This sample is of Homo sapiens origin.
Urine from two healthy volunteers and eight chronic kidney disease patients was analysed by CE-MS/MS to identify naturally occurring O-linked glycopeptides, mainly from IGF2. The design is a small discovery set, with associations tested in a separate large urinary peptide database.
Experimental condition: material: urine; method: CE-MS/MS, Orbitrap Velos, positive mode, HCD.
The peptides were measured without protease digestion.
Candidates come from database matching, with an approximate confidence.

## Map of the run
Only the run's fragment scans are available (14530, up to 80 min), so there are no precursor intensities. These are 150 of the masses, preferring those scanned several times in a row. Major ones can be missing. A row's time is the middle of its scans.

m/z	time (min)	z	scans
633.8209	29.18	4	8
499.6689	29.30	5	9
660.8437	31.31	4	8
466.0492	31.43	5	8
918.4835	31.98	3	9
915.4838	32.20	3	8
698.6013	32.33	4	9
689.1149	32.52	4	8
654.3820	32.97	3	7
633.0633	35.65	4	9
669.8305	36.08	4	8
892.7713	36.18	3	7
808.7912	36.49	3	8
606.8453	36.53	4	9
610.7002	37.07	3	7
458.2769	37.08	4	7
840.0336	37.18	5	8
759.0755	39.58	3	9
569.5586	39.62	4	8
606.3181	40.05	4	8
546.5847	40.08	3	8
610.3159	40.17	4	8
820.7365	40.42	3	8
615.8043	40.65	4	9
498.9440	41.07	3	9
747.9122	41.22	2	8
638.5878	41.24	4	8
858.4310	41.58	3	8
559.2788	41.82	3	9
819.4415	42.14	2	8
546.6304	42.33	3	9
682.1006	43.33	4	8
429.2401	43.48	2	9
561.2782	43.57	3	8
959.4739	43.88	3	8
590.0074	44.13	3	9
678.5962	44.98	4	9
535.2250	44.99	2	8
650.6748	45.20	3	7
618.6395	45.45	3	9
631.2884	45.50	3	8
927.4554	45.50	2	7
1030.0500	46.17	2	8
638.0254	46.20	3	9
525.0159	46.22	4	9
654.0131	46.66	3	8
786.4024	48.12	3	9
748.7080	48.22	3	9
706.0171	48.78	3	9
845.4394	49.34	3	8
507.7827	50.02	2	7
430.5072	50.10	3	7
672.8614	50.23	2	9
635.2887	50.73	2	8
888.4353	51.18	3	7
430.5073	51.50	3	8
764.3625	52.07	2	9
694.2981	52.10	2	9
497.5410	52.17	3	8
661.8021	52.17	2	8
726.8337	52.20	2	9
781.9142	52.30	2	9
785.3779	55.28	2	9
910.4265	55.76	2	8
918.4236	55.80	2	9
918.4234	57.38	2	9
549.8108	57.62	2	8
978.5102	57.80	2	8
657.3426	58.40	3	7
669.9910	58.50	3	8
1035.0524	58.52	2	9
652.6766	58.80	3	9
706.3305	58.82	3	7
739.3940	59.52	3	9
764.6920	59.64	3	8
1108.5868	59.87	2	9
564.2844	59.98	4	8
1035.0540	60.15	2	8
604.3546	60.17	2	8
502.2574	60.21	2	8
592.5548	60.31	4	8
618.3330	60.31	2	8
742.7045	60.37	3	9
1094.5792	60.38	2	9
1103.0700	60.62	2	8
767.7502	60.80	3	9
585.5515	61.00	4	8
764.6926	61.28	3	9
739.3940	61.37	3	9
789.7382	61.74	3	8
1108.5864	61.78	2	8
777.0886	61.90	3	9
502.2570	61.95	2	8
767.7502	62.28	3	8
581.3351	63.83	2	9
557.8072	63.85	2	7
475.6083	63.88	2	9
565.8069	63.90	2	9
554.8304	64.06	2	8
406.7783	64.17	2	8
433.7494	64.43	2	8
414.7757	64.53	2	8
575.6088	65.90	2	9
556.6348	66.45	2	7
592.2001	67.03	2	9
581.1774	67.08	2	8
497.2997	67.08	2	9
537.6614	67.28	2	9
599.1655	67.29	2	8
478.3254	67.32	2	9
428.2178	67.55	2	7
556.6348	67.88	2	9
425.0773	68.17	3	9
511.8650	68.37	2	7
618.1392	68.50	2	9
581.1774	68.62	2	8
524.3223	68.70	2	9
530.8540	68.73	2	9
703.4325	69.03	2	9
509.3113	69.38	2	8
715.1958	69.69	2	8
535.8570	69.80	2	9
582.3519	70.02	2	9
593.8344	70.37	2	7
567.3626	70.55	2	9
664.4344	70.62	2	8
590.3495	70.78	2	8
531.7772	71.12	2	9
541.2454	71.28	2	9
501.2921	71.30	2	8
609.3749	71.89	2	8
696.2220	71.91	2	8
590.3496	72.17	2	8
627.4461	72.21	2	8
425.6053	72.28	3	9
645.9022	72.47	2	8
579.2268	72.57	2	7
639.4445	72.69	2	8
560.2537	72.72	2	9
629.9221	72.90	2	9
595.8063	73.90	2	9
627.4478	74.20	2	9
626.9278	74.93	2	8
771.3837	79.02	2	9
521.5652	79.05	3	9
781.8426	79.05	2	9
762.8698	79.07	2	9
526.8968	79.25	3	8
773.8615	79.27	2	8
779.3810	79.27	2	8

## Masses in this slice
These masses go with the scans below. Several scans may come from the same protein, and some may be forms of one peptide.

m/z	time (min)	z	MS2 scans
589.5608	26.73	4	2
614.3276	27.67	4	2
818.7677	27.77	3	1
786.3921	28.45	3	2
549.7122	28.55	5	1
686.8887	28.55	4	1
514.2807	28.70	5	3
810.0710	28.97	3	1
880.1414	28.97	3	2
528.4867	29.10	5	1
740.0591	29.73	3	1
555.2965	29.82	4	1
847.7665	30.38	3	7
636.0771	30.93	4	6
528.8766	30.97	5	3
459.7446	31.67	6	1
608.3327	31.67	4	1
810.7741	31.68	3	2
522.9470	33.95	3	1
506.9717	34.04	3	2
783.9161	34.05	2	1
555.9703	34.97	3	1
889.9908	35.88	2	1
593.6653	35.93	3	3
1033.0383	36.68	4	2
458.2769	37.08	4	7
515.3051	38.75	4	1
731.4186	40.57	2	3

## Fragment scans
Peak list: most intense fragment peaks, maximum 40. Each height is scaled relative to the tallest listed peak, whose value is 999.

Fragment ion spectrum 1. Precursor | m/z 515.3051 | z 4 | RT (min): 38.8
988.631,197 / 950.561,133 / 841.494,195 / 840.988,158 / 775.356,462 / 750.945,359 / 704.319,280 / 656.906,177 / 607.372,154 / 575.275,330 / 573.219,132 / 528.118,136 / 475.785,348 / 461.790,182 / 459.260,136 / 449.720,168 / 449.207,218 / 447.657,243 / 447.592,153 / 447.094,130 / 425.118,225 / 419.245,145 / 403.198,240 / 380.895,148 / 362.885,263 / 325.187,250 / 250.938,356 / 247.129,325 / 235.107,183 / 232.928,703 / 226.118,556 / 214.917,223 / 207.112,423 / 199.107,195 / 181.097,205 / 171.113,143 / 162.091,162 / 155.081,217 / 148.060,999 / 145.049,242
Possible peptides:
1. LVRYTKKVPQVSTPTLVE (confidence 90%)
Ions assigned:
| m/z | ion |
|---|---|
| 148.060 | y1 +E |
| 247.129 | y2 +V |
| 988.631 | b8 |
| 607.372 | b10^2+ +PQ |
| 656.906 | b11^2+ +V |
| 750.945 | b13^2+ +ST |
| 840.988 | b15-H2O^2+ |
| 325.187 | int VPQ |
| 841.494 | b15-H2O^2+ M+1 |

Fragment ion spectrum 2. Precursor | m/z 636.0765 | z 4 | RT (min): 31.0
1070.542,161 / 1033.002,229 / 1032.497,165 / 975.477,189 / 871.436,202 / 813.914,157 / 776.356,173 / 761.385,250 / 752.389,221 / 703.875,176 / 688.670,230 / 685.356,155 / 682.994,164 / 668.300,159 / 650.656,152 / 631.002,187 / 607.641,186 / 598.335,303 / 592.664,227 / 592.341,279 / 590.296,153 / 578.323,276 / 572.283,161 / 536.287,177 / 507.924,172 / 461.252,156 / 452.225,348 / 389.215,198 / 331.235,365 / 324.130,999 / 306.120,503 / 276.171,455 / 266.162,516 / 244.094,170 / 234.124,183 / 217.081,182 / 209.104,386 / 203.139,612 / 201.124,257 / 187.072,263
Possible peptides:
1. DAHKSEVAHRFKDLGEENFKAL (confidence 99%)
Ions assigned:
| m/z | ion |
|---|---|
| 203.139 | y2 +AL |
| 331.235 | y3 +K |
| 592.341 | y5 +NF |
| 187.072 | b2 +DA |
| 324.130 | b3 +H |
| 452.225 | b4 +K |
| 668.300 | b6 +SE |
| 703.875 | b12^2+ |
| 761.385 | b13^2+ +D |
| 507.924 | b13^3+ |
| 607.641 | b16^3+ +LGE |
| 650.656 | b17^3+ +E |
| 1032.497 | b18^2+ +N |
| 688.670 | b18^3+ |
| 306.120 | b3-H2O |
| 209.104 | int AH |
| 217.081 | int SE |
| 244.094 | int EN |
| 266.162 | int HK |
| 276.171 | int FK |
| 461.252 | int NFKA |
| 1033.002 | b18^2+ M+1 |

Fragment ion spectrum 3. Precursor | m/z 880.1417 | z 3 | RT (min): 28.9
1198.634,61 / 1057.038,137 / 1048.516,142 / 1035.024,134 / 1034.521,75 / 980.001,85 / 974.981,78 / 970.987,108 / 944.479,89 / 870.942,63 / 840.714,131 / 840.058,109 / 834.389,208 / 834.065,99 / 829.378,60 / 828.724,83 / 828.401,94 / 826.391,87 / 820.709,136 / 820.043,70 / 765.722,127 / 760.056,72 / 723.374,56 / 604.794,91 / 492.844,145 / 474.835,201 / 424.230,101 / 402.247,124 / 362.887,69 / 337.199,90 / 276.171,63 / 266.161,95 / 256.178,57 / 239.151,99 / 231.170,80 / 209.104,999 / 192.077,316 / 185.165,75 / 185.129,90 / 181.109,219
Possible peptides:
1. AHKSEVAHRFKDLGEENFKALVL (confidence 90%)
Ions assigned:
| m/z | ion |
|---|---|
| 231.170 | y2 +VL |
| 209.104 | b2 +AH |
| 337.199 | b3 +K |
| 424.230 | b4 +S |
| 723.374 | b7 +EVA |
| 974.981 | b17^2+ |
| 1048.516 | b18^2+ +F |
| 181.109 | a2 |

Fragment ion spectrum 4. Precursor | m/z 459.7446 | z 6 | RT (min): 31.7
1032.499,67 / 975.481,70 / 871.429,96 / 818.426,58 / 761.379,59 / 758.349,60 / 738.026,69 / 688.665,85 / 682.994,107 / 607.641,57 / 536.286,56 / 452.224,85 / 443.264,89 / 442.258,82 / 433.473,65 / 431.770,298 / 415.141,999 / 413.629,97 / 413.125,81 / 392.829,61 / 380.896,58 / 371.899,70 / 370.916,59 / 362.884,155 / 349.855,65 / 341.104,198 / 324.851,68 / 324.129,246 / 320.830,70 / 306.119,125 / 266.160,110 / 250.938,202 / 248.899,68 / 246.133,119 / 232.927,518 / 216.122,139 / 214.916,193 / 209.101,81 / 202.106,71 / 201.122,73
Compared with scan 3, this peptide measures about 115.02 Da heavier. Moved by the same mass, divided by the ion's charge: scan 3's b2 to 324.129 (b3 here), b3 to 452.224 (b4 here), b17^2+ to 1032.499 (b18^2+ here).
Possible peptides:
1. DAHKSEVAHRFKDLGEENFKALVL (confidence 90%)
Ions assigned:
| m/z | ion |
|---|---|
| 324.129 | b3 +DAH |
| 452.224 | b4 +K |
| 761.379 | b13^2+ |
| 607.641 | b16^3+ +LGE |
| 1032.499 | b18^2+ +EN |
| 688.665 | b18^3+ |
| 306.119 | b3-H2O |

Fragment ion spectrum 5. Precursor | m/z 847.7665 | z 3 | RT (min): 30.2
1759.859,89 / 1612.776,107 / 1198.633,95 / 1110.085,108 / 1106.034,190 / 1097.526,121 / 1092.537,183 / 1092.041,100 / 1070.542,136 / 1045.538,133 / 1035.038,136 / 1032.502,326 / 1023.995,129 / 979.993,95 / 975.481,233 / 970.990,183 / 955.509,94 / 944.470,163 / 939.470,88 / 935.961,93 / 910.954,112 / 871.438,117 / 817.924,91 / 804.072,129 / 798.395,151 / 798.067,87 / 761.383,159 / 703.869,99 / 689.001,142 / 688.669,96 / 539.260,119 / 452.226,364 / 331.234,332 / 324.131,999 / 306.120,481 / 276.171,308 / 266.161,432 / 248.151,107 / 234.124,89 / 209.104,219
The same neutral mass as scan 2, in a different charge state. Recurring here: that scan's b3, b4, b12^2+, b13^2+, b18^2+ and y3.
Possible peptides:
1. DAHKSEVAHRFKDLGEENFKAL (confidence 90%)
Ions assigned:
| m/z | ion |
|---|---|
| 331.234 | y3 +KAL |
| 1045.538 | y18^2+ |
| 324.131 | b3 +DAH |
| 452.226 | b4 +K |
| 539.260 | b5 +S |
| 703.869 | b12^2+ |
| 761.383 | b13^2+ +D |
| 817.924 | b14^2+ +L |
| 910.954 | b16^2+ +GE |
| 1032.502 | b18^2+ +EN |
| 1106.034 | b19^2+ +F |
| 306.120 | b3-H2O |
| 1023.995 | b18-NH3^2+ |
| 1097.526 | b19-NH3^2+ |
| 209.104 | int AH |
| 266.161 | int HK |
| 276.171 | int FK |

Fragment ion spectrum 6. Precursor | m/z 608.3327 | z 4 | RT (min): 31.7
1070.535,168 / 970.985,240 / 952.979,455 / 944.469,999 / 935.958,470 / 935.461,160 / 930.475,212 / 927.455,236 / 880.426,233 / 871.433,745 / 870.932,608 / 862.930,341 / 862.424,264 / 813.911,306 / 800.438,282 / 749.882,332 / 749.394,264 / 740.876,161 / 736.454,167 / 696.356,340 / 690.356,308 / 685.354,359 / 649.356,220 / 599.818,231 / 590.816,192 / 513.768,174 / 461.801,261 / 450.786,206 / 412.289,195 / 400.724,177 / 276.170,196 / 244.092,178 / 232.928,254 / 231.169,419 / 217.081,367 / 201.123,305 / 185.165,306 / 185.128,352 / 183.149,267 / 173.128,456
Compared with scan 3, the neutral mass is about 208.10 Da lighter. The peaks in common include that scan's y2. Moved by the same mass, divided by the ion's charge: that scan's b17^2+ to 870.932 (b15^2+ here), b18^2+ to 944.469 (b16^2+ here).
Possible peptides:
1. KSEVAHRFKDLGEENFKALVL (confidence 90%)
Ions assigned:
| m/z | ion |
|---|---|
| 231.169 | y2 +VL |
| 599.818 | b10^2+ |
| 749.394 | b13^2+ +LGE |
| 813.911 | b14^2+ +E |
| 870.932 | b15^2+ +N |
| 944.469 | b16^2+ +F |
| 696.356 | b18^3+ +KA |
| 590.816 | b10-H2O^2+ |
| 740.876 | b13-NH3^2+ |
| 862.424 | b15-NH3^2+ |
| 935.461 | b16-H2O^2+ |
| 935.958 | b16-NH3^2+ |
| 412.289 | int KALV |
| 862.930 | b15-NH3^2+ M+1 |
| 871.433 | b15^2+ M+1 |

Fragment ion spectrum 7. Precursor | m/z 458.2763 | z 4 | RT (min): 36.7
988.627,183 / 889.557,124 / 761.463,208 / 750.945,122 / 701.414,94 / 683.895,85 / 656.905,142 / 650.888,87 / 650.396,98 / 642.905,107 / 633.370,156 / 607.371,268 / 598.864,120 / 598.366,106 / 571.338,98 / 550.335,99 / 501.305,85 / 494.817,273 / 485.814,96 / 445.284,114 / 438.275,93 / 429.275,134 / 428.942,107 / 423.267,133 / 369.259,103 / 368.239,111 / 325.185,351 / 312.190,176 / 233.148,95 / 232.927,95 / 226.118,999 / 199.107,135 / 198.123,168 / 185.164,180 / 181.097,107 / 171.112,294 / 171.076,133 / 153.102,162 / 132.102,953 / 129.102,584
Compared with scan 1, this peptide measures about 228.12 Da lighter. The peaks in common include scan 1's b8, b10^2+, b11^2+ and b13^2+.
Possible peptides:
1. LVRYTKKVPQVSTPTL (confidence 99%)
Ions assigned:
| m/z | ion |
|---|---|
| 132.102 | y1 +L |
| 233.148 | y2 +T |
| 369.259 | b3 +LVR |
| 633.370 | b5 +YT |
| 761.463 | b6 +K |
| 889.557 | b7 +K |
| 445.284 | b7^2+ |
| 988.627 | b8 +V |
| 494.817 | b8^2+ |
| 607.371 | b10^2+ +PQ |
| 656.905 | b11^2+ +V |
| 438.275 | b11^3+ |
| 750.945 | b13^2+ +ST |
| 312.190 | y3-H2O |
| 485.814 | b8-H2O^2+ |
| 598.366 | b10-H2O^2+ |
| 598.864 | b10-NH3^2+ |
| 185.164 | a2 |
| 171.112 | int TP-CO |
| 181.097 | int TP-H2O |
| 198.123 | int PQ-CO |
| 199.107 | int TP |
| 226.118 | int PQ |
| 325.185 | int VPQ |

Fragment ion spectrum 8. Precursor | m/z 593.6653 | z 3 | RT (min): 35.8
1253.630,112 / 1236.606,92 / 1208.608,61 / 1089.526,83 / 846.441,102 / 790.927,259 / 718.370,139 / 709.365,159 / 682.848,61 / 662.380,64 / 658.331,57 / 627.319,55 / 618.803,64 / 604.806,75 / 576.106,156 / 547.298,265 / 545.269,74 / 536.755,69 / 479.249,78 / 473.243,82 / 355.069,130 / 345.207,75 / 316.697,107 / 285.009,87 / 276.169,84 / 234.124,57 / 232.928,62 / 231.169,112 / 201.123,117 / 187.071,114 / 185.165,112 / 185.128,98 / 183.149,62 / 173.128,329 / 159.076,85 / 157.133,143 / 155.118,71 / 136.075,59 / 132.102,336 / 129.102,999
Against scan 6, the neutral mass is about 651.33 Da lighter. Shared peaks include that scan's y2. Shifted by that mass, divided by the ion's charge: scan 6's b15^2+ to 545.269 (b9^2+ here), b16^2+ to 618.803 (b10^2+ here).
Possible peptides:
1. RFKDLGEENFKALVL (confidence 99%)
Ions assigned:
| m/z | ion |
|---|---|
| 132.102 | y1 +L |
| 231.169 | y2 +V |
| 547.298 | b4 |
| 846.441 | b7 +LGE |
| 1089.526 | b9 +EN |
| 545.269 | b9^2+ |
| 1236.606 | b10 +F |
| 618.803 | b10^2+ |
| 682.848 | b11^2+ +K |
| 718.370 | b12^2+ +A |
| 479.249 | b8-H2O^2+ |
| 536.755 | b9-NH3^2+ |
| 709.365 | b12-H2O^2+ |
| 1208.608 | a10 |

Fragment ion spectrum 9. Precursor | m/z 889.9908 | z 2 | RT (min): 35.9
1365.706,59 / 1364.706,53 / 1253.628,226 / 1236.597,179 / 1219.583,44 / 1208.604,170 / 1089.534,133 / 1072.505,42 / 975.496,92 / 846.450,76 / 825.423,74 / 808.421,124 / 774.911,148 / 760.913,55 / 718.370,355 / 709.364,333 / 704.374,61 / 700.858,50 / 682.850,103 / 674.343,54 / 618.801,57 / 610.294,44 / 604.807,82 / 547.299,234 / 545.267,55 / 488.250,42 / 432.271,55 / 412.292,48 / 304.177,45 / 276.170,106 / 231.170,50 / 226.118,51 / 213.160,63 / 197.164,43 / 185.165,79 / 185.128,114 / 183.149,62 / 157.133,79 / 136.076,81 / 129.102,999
The same neutral mass as scan 8, in a different charge state and at about the same time. Shared peaks include that scan's b7, b9, b9^2+, b10, b10^2+, b11^2+, b12^2+ and y2.
Possible peptides:
1. RFKDLGEENFKALVL (confidence 99%)
Ions assigned:
| m/z | ion |
|---|---|
| 231.170 | y2 +VL |
| 304.177 | b2 +RF |
| 432.271 | b3 +K |
| 547.299 | b4 +D |
| 846.450 | b7 +LGE |
| 975.496 | b8 +E |
| 488.250 | b8^2+ |
| 1089.534 | b9 +N |
| 545.267 | b9^2+ |
| 1236.597 | b10 +F |
| 618.801 | b10^2+ |
| 1364.706 | b11 +K |
| 682.850 | b11^2+ |
| 718.370 | b12^2+ +A |
| 774.911 | b13^2+ +L |
| 213.160 | y2-H2O |
| 1072.505 | b9-NH3 |
| 1219.583 | b10-NH3 |
| 610.294 | b10-NH3^2+ |
| 674.343 | b11-NH3^2+ |
| 709.364 | b12-H2O^2+ |
| 1208.604 | a10 |
| 157.133 | int AL-CO |
| 185.128 | int AL |
| 276.170 | int FK |
| 412.292 | int KALV |
| 1365.706 | b11 M+1 |

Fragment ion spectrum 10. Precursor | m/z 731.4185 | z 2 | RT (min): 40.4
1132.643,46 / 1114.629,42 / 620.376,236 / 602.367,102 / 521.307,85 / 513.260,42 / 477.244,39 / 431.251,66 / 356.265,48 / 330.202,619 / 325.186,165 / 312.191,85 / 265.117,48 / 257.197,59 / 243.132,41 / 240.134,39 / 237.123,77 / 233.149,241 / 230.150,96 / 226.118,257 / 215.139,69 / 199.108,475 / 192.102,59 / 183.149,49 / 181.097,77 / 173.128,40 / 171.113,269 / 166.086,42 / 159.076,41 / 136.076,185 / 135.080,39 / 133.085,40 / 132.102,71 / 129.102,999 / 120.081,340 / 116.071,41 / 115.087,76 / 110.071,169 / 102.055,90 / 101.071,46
Against scan 7, the neutral mass is about 368.25 Da lighter. The peaks in common include scan 7's y1 and y2. Shifted by that mass: scan 7's b5 to 265.117 (b2 here), b7 to 521.307 (b4 here), b8 to 620.376 (b5 here).
Possible peptides:
1. YTKKVPQVSTPTL (confidence 99%)
Ions assigned:
| m/z | ion |
|---|---|
| 132.102 | y1 +L |
| 233.149 | y2 +T |
| 330.202 | y3 +P |
| 431.251 | y4 +T |
| 265.117 | b2 +YT |
| 521.307 | b4 +KK |
| 620.376 | b5 +V |
| 1132.643 | b10 |
| 215.139 | y2-H2O |
| 312.191 | y3-H2O |
| 602.367 | b5-H2O |
| 1114.629 | b10-H2O |
| 237.123 | a2 |
| 325.186 | int VPQ |
| 356.265 | int KKV |
| 101.071 | immonium Q |
| 136.076 | immonium Y |

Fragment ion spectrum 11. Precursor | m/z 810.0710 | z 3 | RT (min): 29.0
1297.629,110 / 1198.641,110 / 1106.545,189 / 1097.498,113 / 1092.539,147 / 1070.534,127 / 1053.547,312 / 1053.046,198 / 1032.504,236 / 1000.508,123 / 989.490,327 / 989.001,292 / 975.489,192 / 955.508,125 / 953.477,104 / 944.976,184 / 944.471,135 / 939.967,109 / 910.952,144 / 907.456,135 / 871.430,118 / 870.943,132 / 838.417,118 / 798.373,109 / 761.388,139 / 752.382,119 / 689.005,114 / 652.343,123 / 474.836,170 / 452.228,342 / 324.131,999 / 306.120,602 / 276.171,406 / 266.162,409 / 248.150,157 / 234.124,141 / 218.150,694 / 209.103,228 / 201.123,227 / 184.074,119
Relative to scan 2, this peptide measures about 113.09 Da lighter. Recurring here: scan 2's b3, b4, b13^2+ and b18^2+. Shifted by that mass: that scan's y3 to 218.150 (y2 here).
Possible peptides:
1. DAHKSEVAHRFKDLGEENFKA (confidence 90%)
Ions assigned:
| m/z | ion |
|---|---|
| 218.150 | y2 +KA |
| 907.456 | y8 |
| 1297.629 | y11 +FKD |
| 989.001 | y17^2+ |
| 1053.046 | y18^2+ +K |
| 324.131 | b3 +DAH |
| 452.228 | b4 +K |
| 838.417 | b8 |
| 761.388 | b13^2+ |
| 910.952 | b16^2+ +LGE |
| 975.489 | b17^2+ +E |
| 1032.504 | b18^2+ +N |
| 201.123 | y2-NH3 |
| 306.120 | b3-H2O |
| 752.382 | b13-H2O^2+ |
| 209.103 | int AH |
| 266.162 | int HK |
| 276.171 | int FK |
| 1053.547 | y18^2+ M+1 |

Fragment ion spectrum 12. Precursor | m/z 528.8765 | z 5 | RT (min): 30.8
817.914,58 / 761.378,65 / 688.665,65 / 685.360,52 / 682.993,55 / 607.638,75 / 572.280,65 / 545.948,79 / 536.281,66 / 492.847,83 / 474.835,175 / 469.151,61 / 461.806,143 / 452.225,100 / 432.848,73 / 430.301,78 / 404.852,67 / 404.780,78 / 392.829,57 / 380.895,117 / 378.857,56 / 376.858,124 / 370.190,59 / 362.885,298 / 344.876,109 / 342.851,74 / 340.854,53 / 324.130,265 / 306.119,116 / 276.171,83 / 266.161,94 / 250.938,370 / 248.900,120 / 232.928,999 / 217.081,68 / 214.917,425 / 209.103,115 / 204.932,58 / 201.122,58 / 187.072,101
Against scan 5, this peptide measures about 99.07 Da heavier. Recurring here: that scan's b3, b4, b13^2+ and b14^2+. Moved by the same mass: that scan's y3 to 430.301 (y4 here).
Possible peptides:
1. DAHKSEVAHRFKDLGEENFKALV (confidence 90%)
Ions assigned:
| m/z | ion |
|---|---|
| 430.301 | y4 |
| 187.072 | b2 +DA |
| 324.130 | b3 +H |
| 452.225 | b4 +K |
| 761.378 | b13^2+ |
| 817.914 | b14^2+ +L |
| 607.638 | b16^3+ +GE |
| 688.665 | b18^3+ +EN |
| 306.119 | b3-H2O |

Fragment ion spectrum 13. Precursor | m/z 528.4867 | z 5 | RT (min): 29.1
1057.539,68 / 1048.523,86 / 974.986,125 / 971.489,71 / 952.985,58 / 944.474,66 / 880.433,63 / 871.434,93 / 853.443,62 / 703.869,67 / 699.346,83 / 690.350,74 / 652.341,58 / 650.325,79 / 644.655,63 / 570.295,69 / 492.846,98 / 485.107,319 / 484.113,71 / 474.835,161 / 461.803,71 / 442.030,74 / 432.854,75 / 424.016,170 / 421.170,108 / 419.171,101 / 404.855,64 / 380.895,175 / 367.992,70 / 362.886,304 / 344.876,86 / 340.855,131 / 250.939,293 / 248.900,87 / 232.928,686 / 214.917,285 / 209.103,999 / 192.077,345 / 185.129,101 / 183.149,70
The same neutral mass as scan 3, at another charge and at about the same time. The peaks in common include that scan's b2, b17^2+ and b18^2+.
Possible peptides:
1. AHKSEVAHRFKDLGEENFKALVL (confidence 90%)
Ions assigned:
| m/z | ion |
|---|---|
| 209.103 | b2 +AH |
| 652.341 | b6 |
| 703.869 | b12^2+ |
| 853.443 | b15^2+ +LGE |
| 974.986 | b17^2+ +EN |
| 650.325 | b17^3+ |
| 1048.523 | b18^2+ +F |
| 699.346 | b18^3+ |

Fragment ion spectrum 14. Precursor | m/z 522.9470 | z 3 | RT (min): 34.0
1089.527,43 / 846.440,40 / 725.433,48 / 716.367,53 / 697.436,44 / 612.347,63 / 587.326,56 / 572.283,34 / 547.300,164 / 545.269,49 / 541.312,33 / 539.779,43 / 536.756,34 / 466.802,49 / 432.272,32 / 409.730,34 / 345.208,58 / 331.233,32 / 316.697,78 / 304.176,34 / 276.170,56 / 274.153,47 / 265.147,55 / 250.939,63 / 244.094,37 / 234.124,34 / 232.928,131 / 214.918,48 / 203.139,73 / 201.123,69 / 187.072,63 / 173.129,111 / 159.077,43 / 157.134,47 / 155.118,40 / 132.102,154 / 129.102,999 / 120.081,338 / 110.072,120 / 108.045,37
Against scan 9, this peptide measures about 212.15 Da lighter. Recurring here: that scan's b2, b3, b4, b7, b9 and b9^2+.
Possible peptides:
1. RFKDLGEENFKAL (confidence 99%)
Ions assigned:
| m/z | ion |
|---|---|
| 132.102 | y1 +L |
| 203.139 | y2 +A |
| 331.233 | y3 +K |
| 304.176 | b2 +RF |
| 432.272 | b3 +K |
| 547.300 | b4 +D |
| 274.153 | b4^2+ |
| 846.440 | b7 +LGE |
| 1089.527 | b9 +EN |
| 545.269 | b9^2+ |
| 265.147 | b4-H2O^2+ |
| 536.756 | b9-NH3^2+ |
| 120.081 | immonium F |
Likely interfering peptide: AARLEALKENGGARL (3+), giving b5 541.312, y6 587.326, b6 612.347, y7 716.367, b7 725.433

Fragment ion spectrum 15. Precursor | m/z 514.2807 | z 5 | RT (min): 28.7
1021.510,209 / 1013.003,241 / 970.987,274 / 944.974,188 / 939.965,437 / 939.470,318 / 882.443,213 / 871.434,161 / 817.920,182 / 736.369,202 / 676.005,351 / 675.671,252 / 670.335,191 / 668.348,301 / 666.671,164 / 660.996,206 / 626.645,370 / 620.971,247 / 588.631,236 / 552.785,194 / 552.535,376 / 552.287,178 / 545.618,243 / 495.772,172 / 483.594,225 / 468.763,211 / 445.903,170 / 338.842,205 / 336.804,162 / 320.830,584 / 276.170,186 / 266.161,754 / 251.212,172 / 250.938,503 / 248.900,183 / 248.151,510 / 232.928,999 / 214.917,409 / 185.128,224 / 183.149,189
Relative to scan 13, this peptide measures about 71.03 Da lighter. Moved by the same mass, divided by the ion's charge: that scan's b12^2+ to 668.348 (b11^2+ here), b15^2+ to 817.920 (b14^2+ here), b17^2+ to 939.470 (b16^2+ here), b17^3+ to 626.645 (b16^3+ here), b18^2+ to 1013.003 (b17^2+ here).
Possible peptides:
1. HKSEVAHRFKDLGEENFKALVL (confidence 90%)
Ions assigned:
| m/z | ion |
|---|---|
| 266.161 | b2 +HK |
| 668.348 | b11^2+ |
| 445.903 | b11^3+ |
| 483.594 | b12^3+ +L |
| 817.920 | b14^2+ +GE |
| 545.618 | b14^3+ |
| 882.443 | b15^2+ +E |
| 588.631 | b15^3+ |
| 939.470 | b16^2+ +N |
| 626.645 | b16^3+ |
| 1013.003 | b17^2+ +F |
| 675.671 | b17^3+ |
| 248.151 | b2-H2O |
| 676.005 | b17^3+ M+1 |
| 939.965 | b16^2+ M+1 |

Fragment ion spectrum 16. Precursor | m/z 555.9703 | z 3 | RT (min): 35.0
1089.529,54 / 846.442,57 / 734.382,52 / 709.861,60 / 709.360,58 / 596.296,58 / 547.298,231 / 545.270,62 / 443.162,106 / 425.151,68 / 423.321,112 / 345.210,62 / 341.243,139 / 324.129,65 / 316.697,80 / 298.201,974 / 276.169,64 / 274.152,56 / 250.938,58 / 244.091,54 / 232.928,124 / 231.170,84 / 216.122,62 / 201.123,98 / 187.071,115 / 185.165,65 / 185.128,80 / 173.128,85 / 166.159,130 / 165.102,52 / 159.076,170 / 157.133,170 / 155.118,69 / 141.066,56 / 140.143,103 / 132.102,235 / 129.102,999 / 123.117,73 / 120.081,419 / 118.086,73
Compared with scan 14, this peptide measures about 99.07 Da heavier. Shared peaks include scan 14's b4, b4^2+, b7, b9 and b9^2+. Moved by the same mass: that scan's y1 to 231.170 (y2 here).
Possible peptides:
1. RFKDLGEENFKALV (confidence 90%)
Ions assigned:
| m/z | ion |
|---|---|
| 118.086 | y1 +V |
| 231.170 | y2 +L |
| 547.298 | b4 |
| 274.152 | b4^2+ |
| 846.442 | b7 +LGE |
| 1089.529 | b9 +EN |
| 545.270 | b9^2+ |
| 709.360 | b12-H2O^2+ |
| 709.861 | b12-NH3^2+ |
| 120.081 | immonium F |

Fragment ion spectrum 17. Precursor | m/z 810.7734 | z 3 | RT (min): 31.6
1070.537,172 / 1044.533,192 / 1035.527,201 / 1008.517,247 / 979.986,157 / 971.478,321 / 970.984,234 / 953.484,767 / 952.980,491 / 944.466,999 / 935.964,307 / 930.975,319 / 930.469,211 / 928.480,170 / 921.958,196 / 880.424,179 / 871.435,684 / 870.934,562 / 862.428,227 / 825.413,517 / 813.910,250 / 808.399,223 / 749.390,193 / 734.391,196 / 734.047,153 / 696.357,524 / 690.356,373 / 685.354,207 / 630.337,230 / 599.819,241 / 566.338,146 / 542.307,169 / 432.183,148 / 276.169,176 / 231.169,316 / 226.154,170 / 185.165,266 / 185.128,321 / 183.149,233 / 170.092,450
The same neutral mass as scan 6, at another charge and at about the same time. Recurring here: scan 6's b10^2+, b13^2+, b14^2+, b15^2+, b16^2+ and y2.
Possible peptides:
1. KSEVAHRFKDLGEENFKALVL (confidence 90%)
Ions assigned:
| m/z | ion |
|---|---|
| 231.169 | y2 +VL |
| 542.307 | b9^2+ |
| 599.819 | b10^2+ +D |
| 749.390 | b13^2+ +LGE |
| 813.910 | b14^2+ +E |
| 870.934 | b15^2+ +N |
| 944.466 | b16^2+ +F |
| 1008.517 | b17^2+ +K |
| 862.428 | b15-NH3^2+ |
| 935.964 | b16-NH3^2+ |
| 1035.527 | b18-NH3^2+ |
| 871.435 | b15^2+ M+1 |

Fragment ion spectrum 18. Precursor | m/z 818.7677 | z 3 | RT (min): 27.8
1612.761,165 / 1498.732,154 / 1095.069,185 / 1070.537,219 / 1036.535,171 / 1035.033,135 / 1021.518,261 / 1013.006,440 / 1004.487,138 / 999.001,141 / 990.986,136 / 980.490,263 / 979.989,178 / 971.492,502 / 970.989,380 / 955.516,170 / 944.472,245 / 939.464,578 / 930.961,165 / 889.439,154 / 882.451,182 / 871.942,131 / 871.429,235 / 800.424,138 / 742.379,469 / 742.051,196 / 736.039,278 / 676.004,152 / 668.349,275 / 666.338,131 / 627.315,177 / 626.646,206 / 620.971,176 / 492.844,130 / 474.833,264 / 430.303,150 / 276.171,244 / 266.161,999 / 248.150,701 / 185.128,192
Compared with scan 15, this peptide measures about 113.09 Da lighter. The peaks in common include scan 15's b2, b11^2+, b15^2+, b16^2+ and b17^2+.
Possible peptides:
1. HKSEVAHRFKDLGEENFKALV (confidence 90%)
Ions assigned:
| m/z | ion |
|---|---|
| 430.303 | y4 |
| 1095.069 | y19^2+ |
| 266.161 | b2 +HK |
| 668.349 | b11^2+ |
| 882.451 | b15^2+ |
| 939.464 | b16^2+ +N |
| 1013.006 | b17^2+ +F |
| 248.150 | b2-H2O |
| 930.961 | b16-NH3^2+ |
| 1004.487 | b17-NH3^2+ |

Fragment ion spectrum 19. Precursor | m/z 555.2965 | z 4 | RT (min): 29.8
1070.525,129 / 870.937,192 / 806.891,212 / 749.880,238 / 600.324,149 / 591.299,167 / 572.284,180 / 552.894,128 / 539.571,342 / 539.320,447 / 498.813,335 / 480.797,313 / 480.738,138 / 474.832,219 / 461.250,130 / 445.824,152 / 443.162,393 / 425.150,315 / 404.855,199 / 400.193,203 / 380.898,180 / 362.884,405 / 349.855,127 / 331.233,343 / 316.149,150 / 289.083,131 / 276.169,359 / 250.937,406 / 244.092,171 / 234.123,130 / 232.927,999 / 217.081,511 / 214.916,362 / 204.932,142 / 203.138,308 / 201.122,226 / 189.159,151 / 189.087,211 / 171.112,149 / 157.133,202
Possible peptides: unassigned

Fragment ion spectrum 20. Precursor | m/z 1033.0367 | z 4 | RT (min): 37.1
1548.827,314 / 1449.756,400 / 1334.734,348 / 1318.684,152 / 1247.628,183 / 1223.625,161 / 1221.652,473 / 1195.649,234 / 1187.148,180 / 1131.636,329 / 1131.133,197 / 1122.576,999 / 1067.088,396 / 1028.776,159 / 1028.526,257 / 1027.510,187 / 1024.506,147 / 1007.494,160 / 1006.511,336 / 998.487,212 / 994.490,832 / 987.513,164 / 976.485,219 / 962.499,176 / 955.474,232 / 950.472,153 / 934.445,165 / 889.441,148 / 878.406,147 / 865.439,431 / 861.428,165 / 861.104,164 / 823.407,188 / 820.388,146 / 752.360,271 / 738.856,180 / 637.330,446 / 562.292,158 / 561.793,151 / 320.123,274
Possible peptides: no peptide assigned

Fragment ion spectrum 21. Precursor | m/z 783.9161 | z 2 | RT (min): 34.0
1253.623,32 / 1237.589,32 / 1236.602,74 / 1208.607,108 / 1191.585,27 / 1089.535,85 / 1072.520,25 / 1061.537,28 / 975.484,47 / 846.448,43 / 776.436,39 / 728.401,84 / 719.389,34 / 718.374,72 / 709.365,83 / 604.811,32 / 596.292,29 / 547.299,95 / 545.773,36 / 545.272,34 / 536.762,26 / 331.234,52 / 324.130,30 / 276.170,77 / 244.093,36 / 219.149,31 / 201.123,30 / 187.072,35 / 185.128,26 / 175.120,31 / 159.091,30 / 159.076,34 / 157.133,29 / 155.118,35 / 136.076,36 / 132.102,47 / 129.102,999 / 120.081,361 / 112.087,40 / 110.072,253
Same neutral mass as scan 14, in a different charge state and at about the same time. Recurring here: that scan's b4, b7, b9, b9^2+, y1 and y3.
Possible peptides:
1. RFKDLGEENFKAL (confidence 99%)
Ions assigned:
| m/z | ion |
|---|---|
| 132.102 | y1 +L |
| 331.234 | y3 +KA |
| 547.299 | b4 |
| 846.448 | b7 +LGE |
| 975.484 | b8 +E |
| 1089.535 | b9 +N |
| 545.272 | b9^2+ |
| 1236.602 | b10 +F |
| 718.374 | b12^2+ +KA |
| 185.128 | y2-H2O |
| 536.762 | b9-NH3^2+ |
| 709.365 | b12-H2O^2+ |
| 1061.537 | a9 |
| 1208.607 | a10 |
| 112.087 | immonium R-NH3 |
| 120.081 | immonium F |
| 545.773 | b9^2+ M+1 |

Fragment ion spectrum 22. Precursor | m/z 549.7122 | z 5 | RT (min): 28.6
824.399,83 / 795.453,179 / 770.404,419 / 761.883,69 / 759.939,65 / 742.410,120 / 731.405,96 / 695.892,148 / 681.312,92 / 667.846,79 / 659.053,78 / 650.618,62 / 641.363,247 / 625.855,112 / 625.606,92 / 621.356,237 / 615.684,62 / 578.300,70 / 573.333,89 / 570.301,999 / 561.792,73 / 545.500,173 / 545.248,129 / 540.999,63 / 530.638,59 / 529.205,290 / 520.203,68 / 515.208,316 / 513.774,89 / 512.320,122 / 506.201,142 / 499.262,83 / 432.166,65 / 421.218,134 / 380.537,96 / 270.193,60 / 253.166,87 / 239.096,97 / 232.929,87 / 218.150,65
Possible peptides:
1. LRIEEELGSKAKFAGRNFRNPLAK (confidence 90%)
Ions assigned:
| m/z | ion |
|---|---|
| 218.150 | y2 +AK |
| 695.892 | y12^2+ |
| 759.939 | y13^2+ +K |
| 795.453 | y14^2+ +A |
| 530.638 | y14^3+ |
| 573.333 | y15^3+ +K |
| 621.356 | y17^3+ +GS |
| 659.053 | y18^3+ +L |
| 270.193 | b2 +LR |
| 512.320 | b4 +IE |
| 641.363 | b5 +E |
| 770.404 | b6 +E |
| 253.166 | b2-NH3 |
| 742.410 | b13-H2O^2+ |

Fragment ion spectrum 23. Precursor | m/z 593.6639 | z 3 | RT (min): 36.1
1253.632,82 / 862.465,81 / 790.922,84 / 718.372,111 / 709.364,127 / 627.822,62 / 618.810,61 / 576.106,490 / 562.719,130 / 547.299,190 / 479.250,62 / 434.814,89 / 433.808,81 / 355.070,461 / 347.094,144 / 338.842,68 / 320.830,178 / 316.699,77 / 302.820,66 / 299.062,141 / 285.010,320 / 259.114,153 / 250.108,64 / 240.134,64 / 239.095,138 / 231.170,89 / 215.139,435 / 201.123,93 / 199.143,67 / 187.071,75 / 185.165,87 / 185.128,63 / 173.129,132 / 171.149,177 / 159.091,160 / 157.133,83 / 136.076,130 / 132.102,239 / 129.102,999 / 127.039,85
Same neutral mass as scan 9, at another charge and at about the same time. Recurring here: that scan's b4, b10^2+, b12^2+ and y2.
Possible peptides:
1. RFKDLGEENFKALVL (confidence 90%)
Ions assigned:
| m/z | ion |
|---|---|
| 132.102 | y1 +L |
| 231.170 | y2 +V |
| 547.299 | b4 |
| 618.810 | b10^2+ |
| 718.372 | b12^2+ +KA |
| 709.364 | b12-H2O^2+ |

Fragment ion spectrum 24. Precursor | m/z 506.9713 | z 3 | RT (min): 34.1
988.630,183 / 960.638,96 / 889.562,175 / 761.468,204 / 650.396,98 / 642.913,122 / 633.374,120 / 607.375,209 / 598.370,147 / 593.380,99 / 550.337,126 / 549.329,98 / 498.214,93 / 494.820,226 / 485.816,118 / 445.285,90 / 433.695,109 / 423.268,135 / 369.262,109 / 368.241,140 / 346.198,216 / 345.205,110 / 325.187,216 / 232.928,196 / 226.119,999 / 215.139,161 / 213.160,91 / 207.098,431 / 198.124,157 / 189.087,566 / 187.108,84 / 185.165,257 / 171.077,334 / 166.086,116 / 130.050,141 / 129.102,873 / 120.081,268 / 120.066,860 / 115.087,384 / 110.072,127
Relative to scan 7, the neutral mass is about 311.18 Da lighter. Recurring here: that scan's b3, b5, b6, b7, b7^2+, b8, b8^2+ and b10^2+.
Possible peptides:
1. LVRYTKKVPQVST (confidence 99%)
Ions assigned:
| m/z | ion |
|---|---|
| 120.066 | y1 +T |
| 207.098 | y2 +S |
| 213.160 | b2 +LV |
| 369.262 | b3 +R |
| 633.374 | b5 +YT |
| 761.468 | b6 +K |
| 889.562 | b7 +K |
| 445.285 | b7^2+ |
| 988.630 | b8 +V |
| 494.820 | b8^2+ |
| 607.375 | b10^2+ +PQ |
| 189.087 | y2-H2O |
| 485.816 | b8-H2O^2+ |
| 598.370 | b10-H2O^2+ |
| 185.165 | a2 |
| 960.638 | a8 |
| 187.108 | int VS |
| 198.124 | int PQ-CO |
| 226.119 | int PQ |
| 325.187 | int VPQ |

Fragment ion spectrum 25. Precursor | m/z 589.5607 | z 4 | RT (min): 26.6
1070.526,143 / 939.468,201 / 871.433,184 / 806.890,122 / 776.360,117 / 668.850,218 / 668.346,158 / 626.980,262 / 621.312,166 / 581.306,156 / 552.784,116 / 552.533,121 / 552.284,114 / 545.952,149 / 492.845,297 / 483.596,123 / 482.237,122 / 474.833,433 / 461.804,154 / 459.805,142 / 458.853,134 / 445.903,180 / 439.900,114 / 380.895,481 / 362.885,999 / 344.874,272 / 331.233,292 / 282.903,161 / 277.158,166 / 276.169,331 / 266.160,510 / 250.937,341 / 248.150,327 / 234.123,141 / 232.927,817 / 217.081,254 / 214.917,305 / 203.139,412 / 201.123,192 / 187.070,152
Relative to scan 18, the neutral mass is about 99.07 Da lighter. The peaks in common include scan 18's b2, b11^2+ and b16^2+. Moved by the same mass: that scan's y4 to 331.233 (y3 here).
Possible peptides:
1. HKSEVAHRFKDLGEENFKAL (confidence 90%)
Ions assigned:
| m/z | ion |
|---|---|
| 203.139 | y2 +AL |
| 331.233 | y3 +K |
| 266.160 | b2 +HK |
| 482.237 | b4 +SE |
| 581.306 | b5 +V |
| 668.346 | b11^2+ |
| 445.903 | b11^3+ |
| 483.596 | b12^3+ +L |
| 939.468 | b16^2+ |
| 248.150 | b2-H2O |
| 668.850 | b11^2+ M+1 |

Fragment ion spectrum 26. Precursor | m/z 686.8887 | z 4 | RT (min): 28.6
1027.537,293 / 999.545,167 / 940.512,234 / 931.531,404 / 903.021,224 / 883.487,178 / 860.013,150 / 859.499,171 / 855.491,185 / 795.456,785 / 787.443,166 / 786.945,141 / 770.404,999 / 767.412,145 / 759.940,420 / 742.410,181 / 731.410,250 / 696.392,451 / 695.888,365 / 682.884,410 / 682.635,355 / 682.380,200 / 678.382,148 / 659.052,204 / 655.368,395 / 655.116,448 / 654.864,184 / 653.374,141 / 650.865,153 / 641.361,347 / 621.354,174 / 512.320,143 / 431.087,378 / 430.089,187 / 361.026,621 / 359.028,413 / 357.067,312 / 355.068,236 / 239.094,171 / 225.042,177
Same neutral mass as scan 22, at another charge and at about the same time. Recurring here: scan 22's b4, b5, b6, y12^2+, y13^2+, y14^2+, y17^3+ and y18^3+.
Possible peptides:
1. LRIEEELGSKAKFAGRNFRNPLAK (confidence 90%)
Ions assigned:
| m/z | ion |
|---|---|
| 695.888 | y12^2+ |
| 759.940 | y13^2+ +K |
| 795.456 | y14^2+ +A |
| 859.499 | y15^2+ +K |
| 903.021 | y16^2+ +S |
| 931.531 | y17^2+ +G |
| 621.354 | y17^3+ |
| 659.052 | y18^3+ +L |
| 512.320 | b4 |
| 641.361 | b5 +E |
| 770.404 | b6 +E |
| 883.487 | b7 +L |
| 940.512 | b8 +G |
| 1027.537 | b9 +S |
| 786.945 | b14^2+ |
| 742.410 | b13-H2O^2+ |
| 855.491 | a7 |
| 999.545 | a9 |
| 682.380 | parent-H2O^4+ |
| 682.635 | parent-NH3^4+ |
| 682.884 | parent-NH3^4+ M+1 |
| 696.392 | y12^2+ M+1 |
| 787.443 | b14^2+ M+1 |

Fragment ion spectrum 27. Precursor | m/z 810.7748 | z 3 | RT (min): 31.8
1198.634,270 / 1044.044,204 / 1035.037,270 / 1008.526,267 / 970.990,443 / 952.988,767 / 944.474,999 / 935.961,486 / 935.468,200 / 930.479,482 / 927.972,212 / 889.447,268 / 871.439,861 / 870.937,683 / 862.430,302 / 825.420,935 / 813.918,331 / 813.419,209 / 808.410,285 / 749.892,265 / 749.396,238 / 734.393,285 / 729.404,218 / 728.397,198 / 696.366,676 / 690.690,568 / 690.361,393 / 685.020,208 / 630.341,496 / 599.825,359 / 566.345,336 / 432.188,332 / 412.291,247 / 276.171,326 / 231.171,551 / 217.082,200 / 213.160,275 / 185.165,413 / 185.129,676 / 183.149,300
Same neutral mass as scan 6, at another charge and at about the same time. Recurring here: scan 6's b10^2+, b13^2+, b14^2+, b15^2+, b16^2+ and y2.
Possible peptides:
1. KSEVAHRFKDLGEENFKALVL (confidence 90%)
Ions assigned:
| m/z | ion |
|---|---|
| 231.171 | y2 +VL |
| 1198.634 | b10 |
| 599.825 | b10^2+ |
| 749.396 | b13^2+ +LGE |
| 813.918 | b14^2+ +E |
| 870.937 | b15^2+ +N |
| 944.474 | b16^2+ +F |
| 1008.526 | b17^2+ +K |
| 1044.044 | b18^2+ +A |
| 213.160 | y2-H2O |
| 729.404 | y13-H2O^2+ |
| 862.430 | b15-NH3^2+ |
| 935.468 | b16-H2O^2+ |
| 935.961 | b16-NH3^2+ |
| 1035.037 | b18-H2O^2+ |
| 412.291 | int KALV |
| 749.892 | b13^2+ M+1 |
| 871.439 | b15^2+ M+1 |

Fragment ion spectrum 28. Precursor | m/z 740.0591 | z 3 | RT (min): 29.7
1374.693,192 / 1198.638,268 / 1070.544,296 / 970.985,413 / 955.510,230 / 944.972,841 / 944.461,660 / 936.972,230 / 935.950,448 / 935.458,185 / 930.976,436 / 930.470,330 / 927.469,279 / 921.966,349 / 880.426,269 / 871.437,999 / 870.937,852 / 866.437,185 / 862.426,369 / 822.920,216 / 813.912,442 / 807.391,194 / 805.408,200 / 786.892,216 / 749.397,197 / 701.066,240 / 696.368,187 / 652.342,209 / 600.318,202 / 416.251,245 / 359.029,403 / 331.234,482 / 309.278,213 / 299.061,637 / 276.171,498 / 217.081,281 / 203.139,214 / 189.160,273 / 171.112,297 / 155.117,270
Against scan 25, this peptide measures about 137.06 Da lighter. Shared peaks include that scan's y2 and y3. Shifted by that mass, divided by the ion's charge: that scan's b16^2+ to 870.937 (b15^2+ here).
Possible peptides:
1. KSEVAHRFKDLGEENFKAL (confidence 90%)
Ions assigned:
| m/z | ion |
|---|---|
| 203.139 | y2 +AL |
| 331.234 | y3 +K |
| 652.342 | b6 |
| 955.510 | b8 +RF |
| 1198.638 | b10 +KD |
| 749.397 | b13^2+ +LGE |
| 813.912 | b14^2+ +E |
| 870.937 | b15^2+ +N |
| 944.461 | b16^2+ +F |
| 805.408 | b14-NH3^2+ |
| 862.426 | b15-NH3^2+ |
| 935.458 | b16-H2O^2+ |
| 935.950 | b16-NH3^2+ |
| 871.437 | b15^2+ M+1 |

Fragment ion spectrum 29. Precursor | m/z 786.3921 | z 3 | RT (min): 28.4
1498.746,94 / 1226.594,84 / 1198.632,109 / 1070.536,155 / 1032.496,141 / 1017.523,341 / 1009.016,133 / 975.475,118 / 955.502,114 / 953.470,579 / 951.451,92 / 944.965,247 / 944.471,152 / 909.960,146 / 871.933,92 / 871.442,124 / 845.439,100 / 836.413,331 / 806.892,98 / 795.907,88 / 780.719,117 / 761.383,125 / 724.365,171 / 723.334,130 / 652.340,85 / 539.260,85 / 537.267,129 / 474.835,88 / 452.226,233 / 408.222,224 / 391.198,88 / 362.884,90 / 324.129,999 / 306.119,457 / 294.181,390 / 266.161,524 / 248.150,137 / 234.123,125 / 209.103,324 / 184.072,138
Relative to scan 11, the neutral mass is about 71.04 Da lighter. Shared peaks include that scan's b3, b4, b13^2+ and b18^2+. Moved by the same mass, divided by the ion's charge: scan 11's y8 to 836.413 (y7 here), y11 to 1226.594 (y10 here), y17^2+ to 953.470 (y16^2+ here), y18^2+ to 1017.523 (y17^2+ here).
Possible peptides:
1. DAHKSEVAHRFKDLGEENFK (confidence 99%)
Ions assigned:
| m/z | ion |
|---|---|
| 294.181 | y2 +FK |
| 408.222 | y3 +N |
| 537.267 | y4 +E |
| 723.334 | y6 +GE |
| 836.413 | y7 +L |
| 951.451 | y8 +D |
| 1226.594 | y10 +FK |
| 795.907 | y13^2+ +AHR |
| 845.439 | y14^2+ +V |
| 909.960 | y15^2+ +E |
| 953.470 | y16^2+ +S |
| 1017.523 | y17^2+ +K |
| 324.129 | b3 +DAH |
| 452.226 | b4 +K |
| 539.260 | b5 +S |
| 975.475 | b9 |
| 761.383 | b13^2+ |
| 1032.496 | b18^2+ |
| 391.198 | y3-NH3 |
| 944.471 | y16-H2O^2+ |
| 944.965 | y16-NH3^2+ |
| 1009.016 | y17-NH3^2+ |
| 306.119 | b3-H2O |
| 780.719 | parent-NH3^3+ |
| 209.103 | int AH |
| 266.161 | int HK |

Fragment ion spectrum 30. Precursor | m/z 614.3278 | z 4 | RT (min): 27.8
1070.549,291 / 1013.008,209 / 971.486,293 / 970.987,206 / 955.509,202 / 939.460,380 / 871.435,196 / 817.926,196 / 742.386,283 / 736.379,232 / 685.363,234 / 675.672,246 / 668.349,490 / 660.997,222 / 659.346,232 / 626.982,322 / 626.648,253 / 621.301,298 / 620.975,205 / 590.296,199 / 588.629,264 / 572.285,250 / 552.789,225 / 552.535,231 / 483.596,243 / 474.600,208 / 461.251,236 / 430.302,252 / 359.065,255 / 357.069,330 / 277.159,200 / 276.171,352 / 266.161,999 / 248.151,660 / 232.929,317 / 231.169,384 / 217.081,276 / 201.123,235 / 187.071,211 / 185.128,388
The same neutral mass as scan 18, at another charge and at about the same time. The peaks in common include scan 18's b2, b11^2+, b16^2+, b17^2+ and y4.
Possible peptides:
1. HKSEVAHRFKDLGEENFKALV (confidence 90%)
Ions assigned:
| m/z | ion |
|---|---|
| 231.169 | y2 +LV |
| 430.302 | y4 +KA |
| 266.161 | b2 +HK |
| 668.349 | b11^2+ |
| 483.596 | b12^3+ +L |
| 817.926 | b14^2+ +GE |
| 588.629 | b15^3+ +E |
| 939.460 | b16^2+ +N |
| 626.648 | b16^3+ |
| 1013.008 | b17^2+ +F |
| 675.672 | b17^3+ |
| 248.151 | b2-H2O |
| 659.346 | b11-H2O^2+ |
| 185.128 | int AL |
| 187.071 | int GE |
| 217.081 | int SE |
| 276.171 | int FK |
| 461.251 | int NFKA |
| 626.982 | b16^3+ M+1 |

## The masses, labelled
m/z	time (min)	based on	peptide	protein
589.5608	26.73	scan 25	HKSEVAHRFKDLGEENFKAL	ALB
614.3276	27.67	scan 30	HKSEVAHRFKDLGEENFKALV	ALB
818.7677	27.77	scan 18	HKSEVAHRFKDLGEENFKALV	ALB
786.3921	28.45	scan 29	DAHKSEVAHRFKDLGEENFK	ALB
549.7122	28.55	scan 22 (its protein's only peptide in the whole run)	LRIEEELGSKAKFAGRNFRNPLAK	ENO1 (rests on one peptide)
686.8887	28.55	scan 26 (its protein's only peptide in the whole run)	LRIEEELGSKAKFAGRNFRNPLAK	ENO1 (rests on one peptide)
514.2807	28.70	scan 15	HKSEVAHRFKDLGEENFKALVL	ALB
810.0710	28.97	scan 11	DAHKSEVAHRFKDLGEENFKA	ALB
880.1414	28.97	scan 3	AHKSEVAHRFKDLGEENFKALVL	ALB
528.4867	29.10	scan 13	AHKSEVAHRFKDLGEENFKALVL	ALB
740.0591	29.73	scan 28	KSEVAHRFKDLGEENFKAL	ALB
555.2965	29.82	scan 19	not assigned	-
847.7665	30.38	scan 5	DAHKSEVAHRFKDLGEENFKAL	ALB
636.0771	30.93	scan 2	DAHKSEVAHRFKDLGEENFKAL	ALB
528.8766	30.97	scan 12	DAHKSEVAHRFKDLGEENFKALV	ALB
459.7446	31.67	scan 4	DAHKSEVAHRFKDLGEENFKALVL	ALB
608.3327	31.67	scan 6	KSEVAHRFKDLGEENFKALVL	ALB
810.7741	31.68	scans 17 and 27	KSEVAHRFKDLGEENFKALVL	ALB
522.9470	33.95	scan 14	RFKDLGEENFKAL	ALB
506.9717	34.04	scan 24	LVRYTKKVPQVST	ALB
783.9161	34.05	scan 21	RFKDLGEENFKAL	ALB
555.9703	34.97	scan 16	RFKDLGEENFKALV	ALB
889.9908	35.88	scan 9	RFKDLGEENFKALVL	ALB
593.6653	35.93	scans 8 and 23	RFKDLGEENFKALVL	ALB
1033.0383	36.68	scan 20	not assigned	-
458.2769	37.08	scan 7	LVRYTKKVPQVSTPTL	ALB
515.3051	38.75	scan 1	LVRYTKKVPQVSTPTLVE	ALB
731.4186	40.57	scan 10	YTKKVPQVSTPTL	ALB

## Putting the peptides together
- Scans 1, 2, 3, 4, 5, 6, 7, 8, 9, 10, 11, 12, 13, 14, 15, 16, 17, 18, 21, 23, 24, 25, 27, 28, 29 and 30: 18 peptides of Albumin (ALB, P02768). These scans cover residues 25-48 and 432-449 of its 609 residues.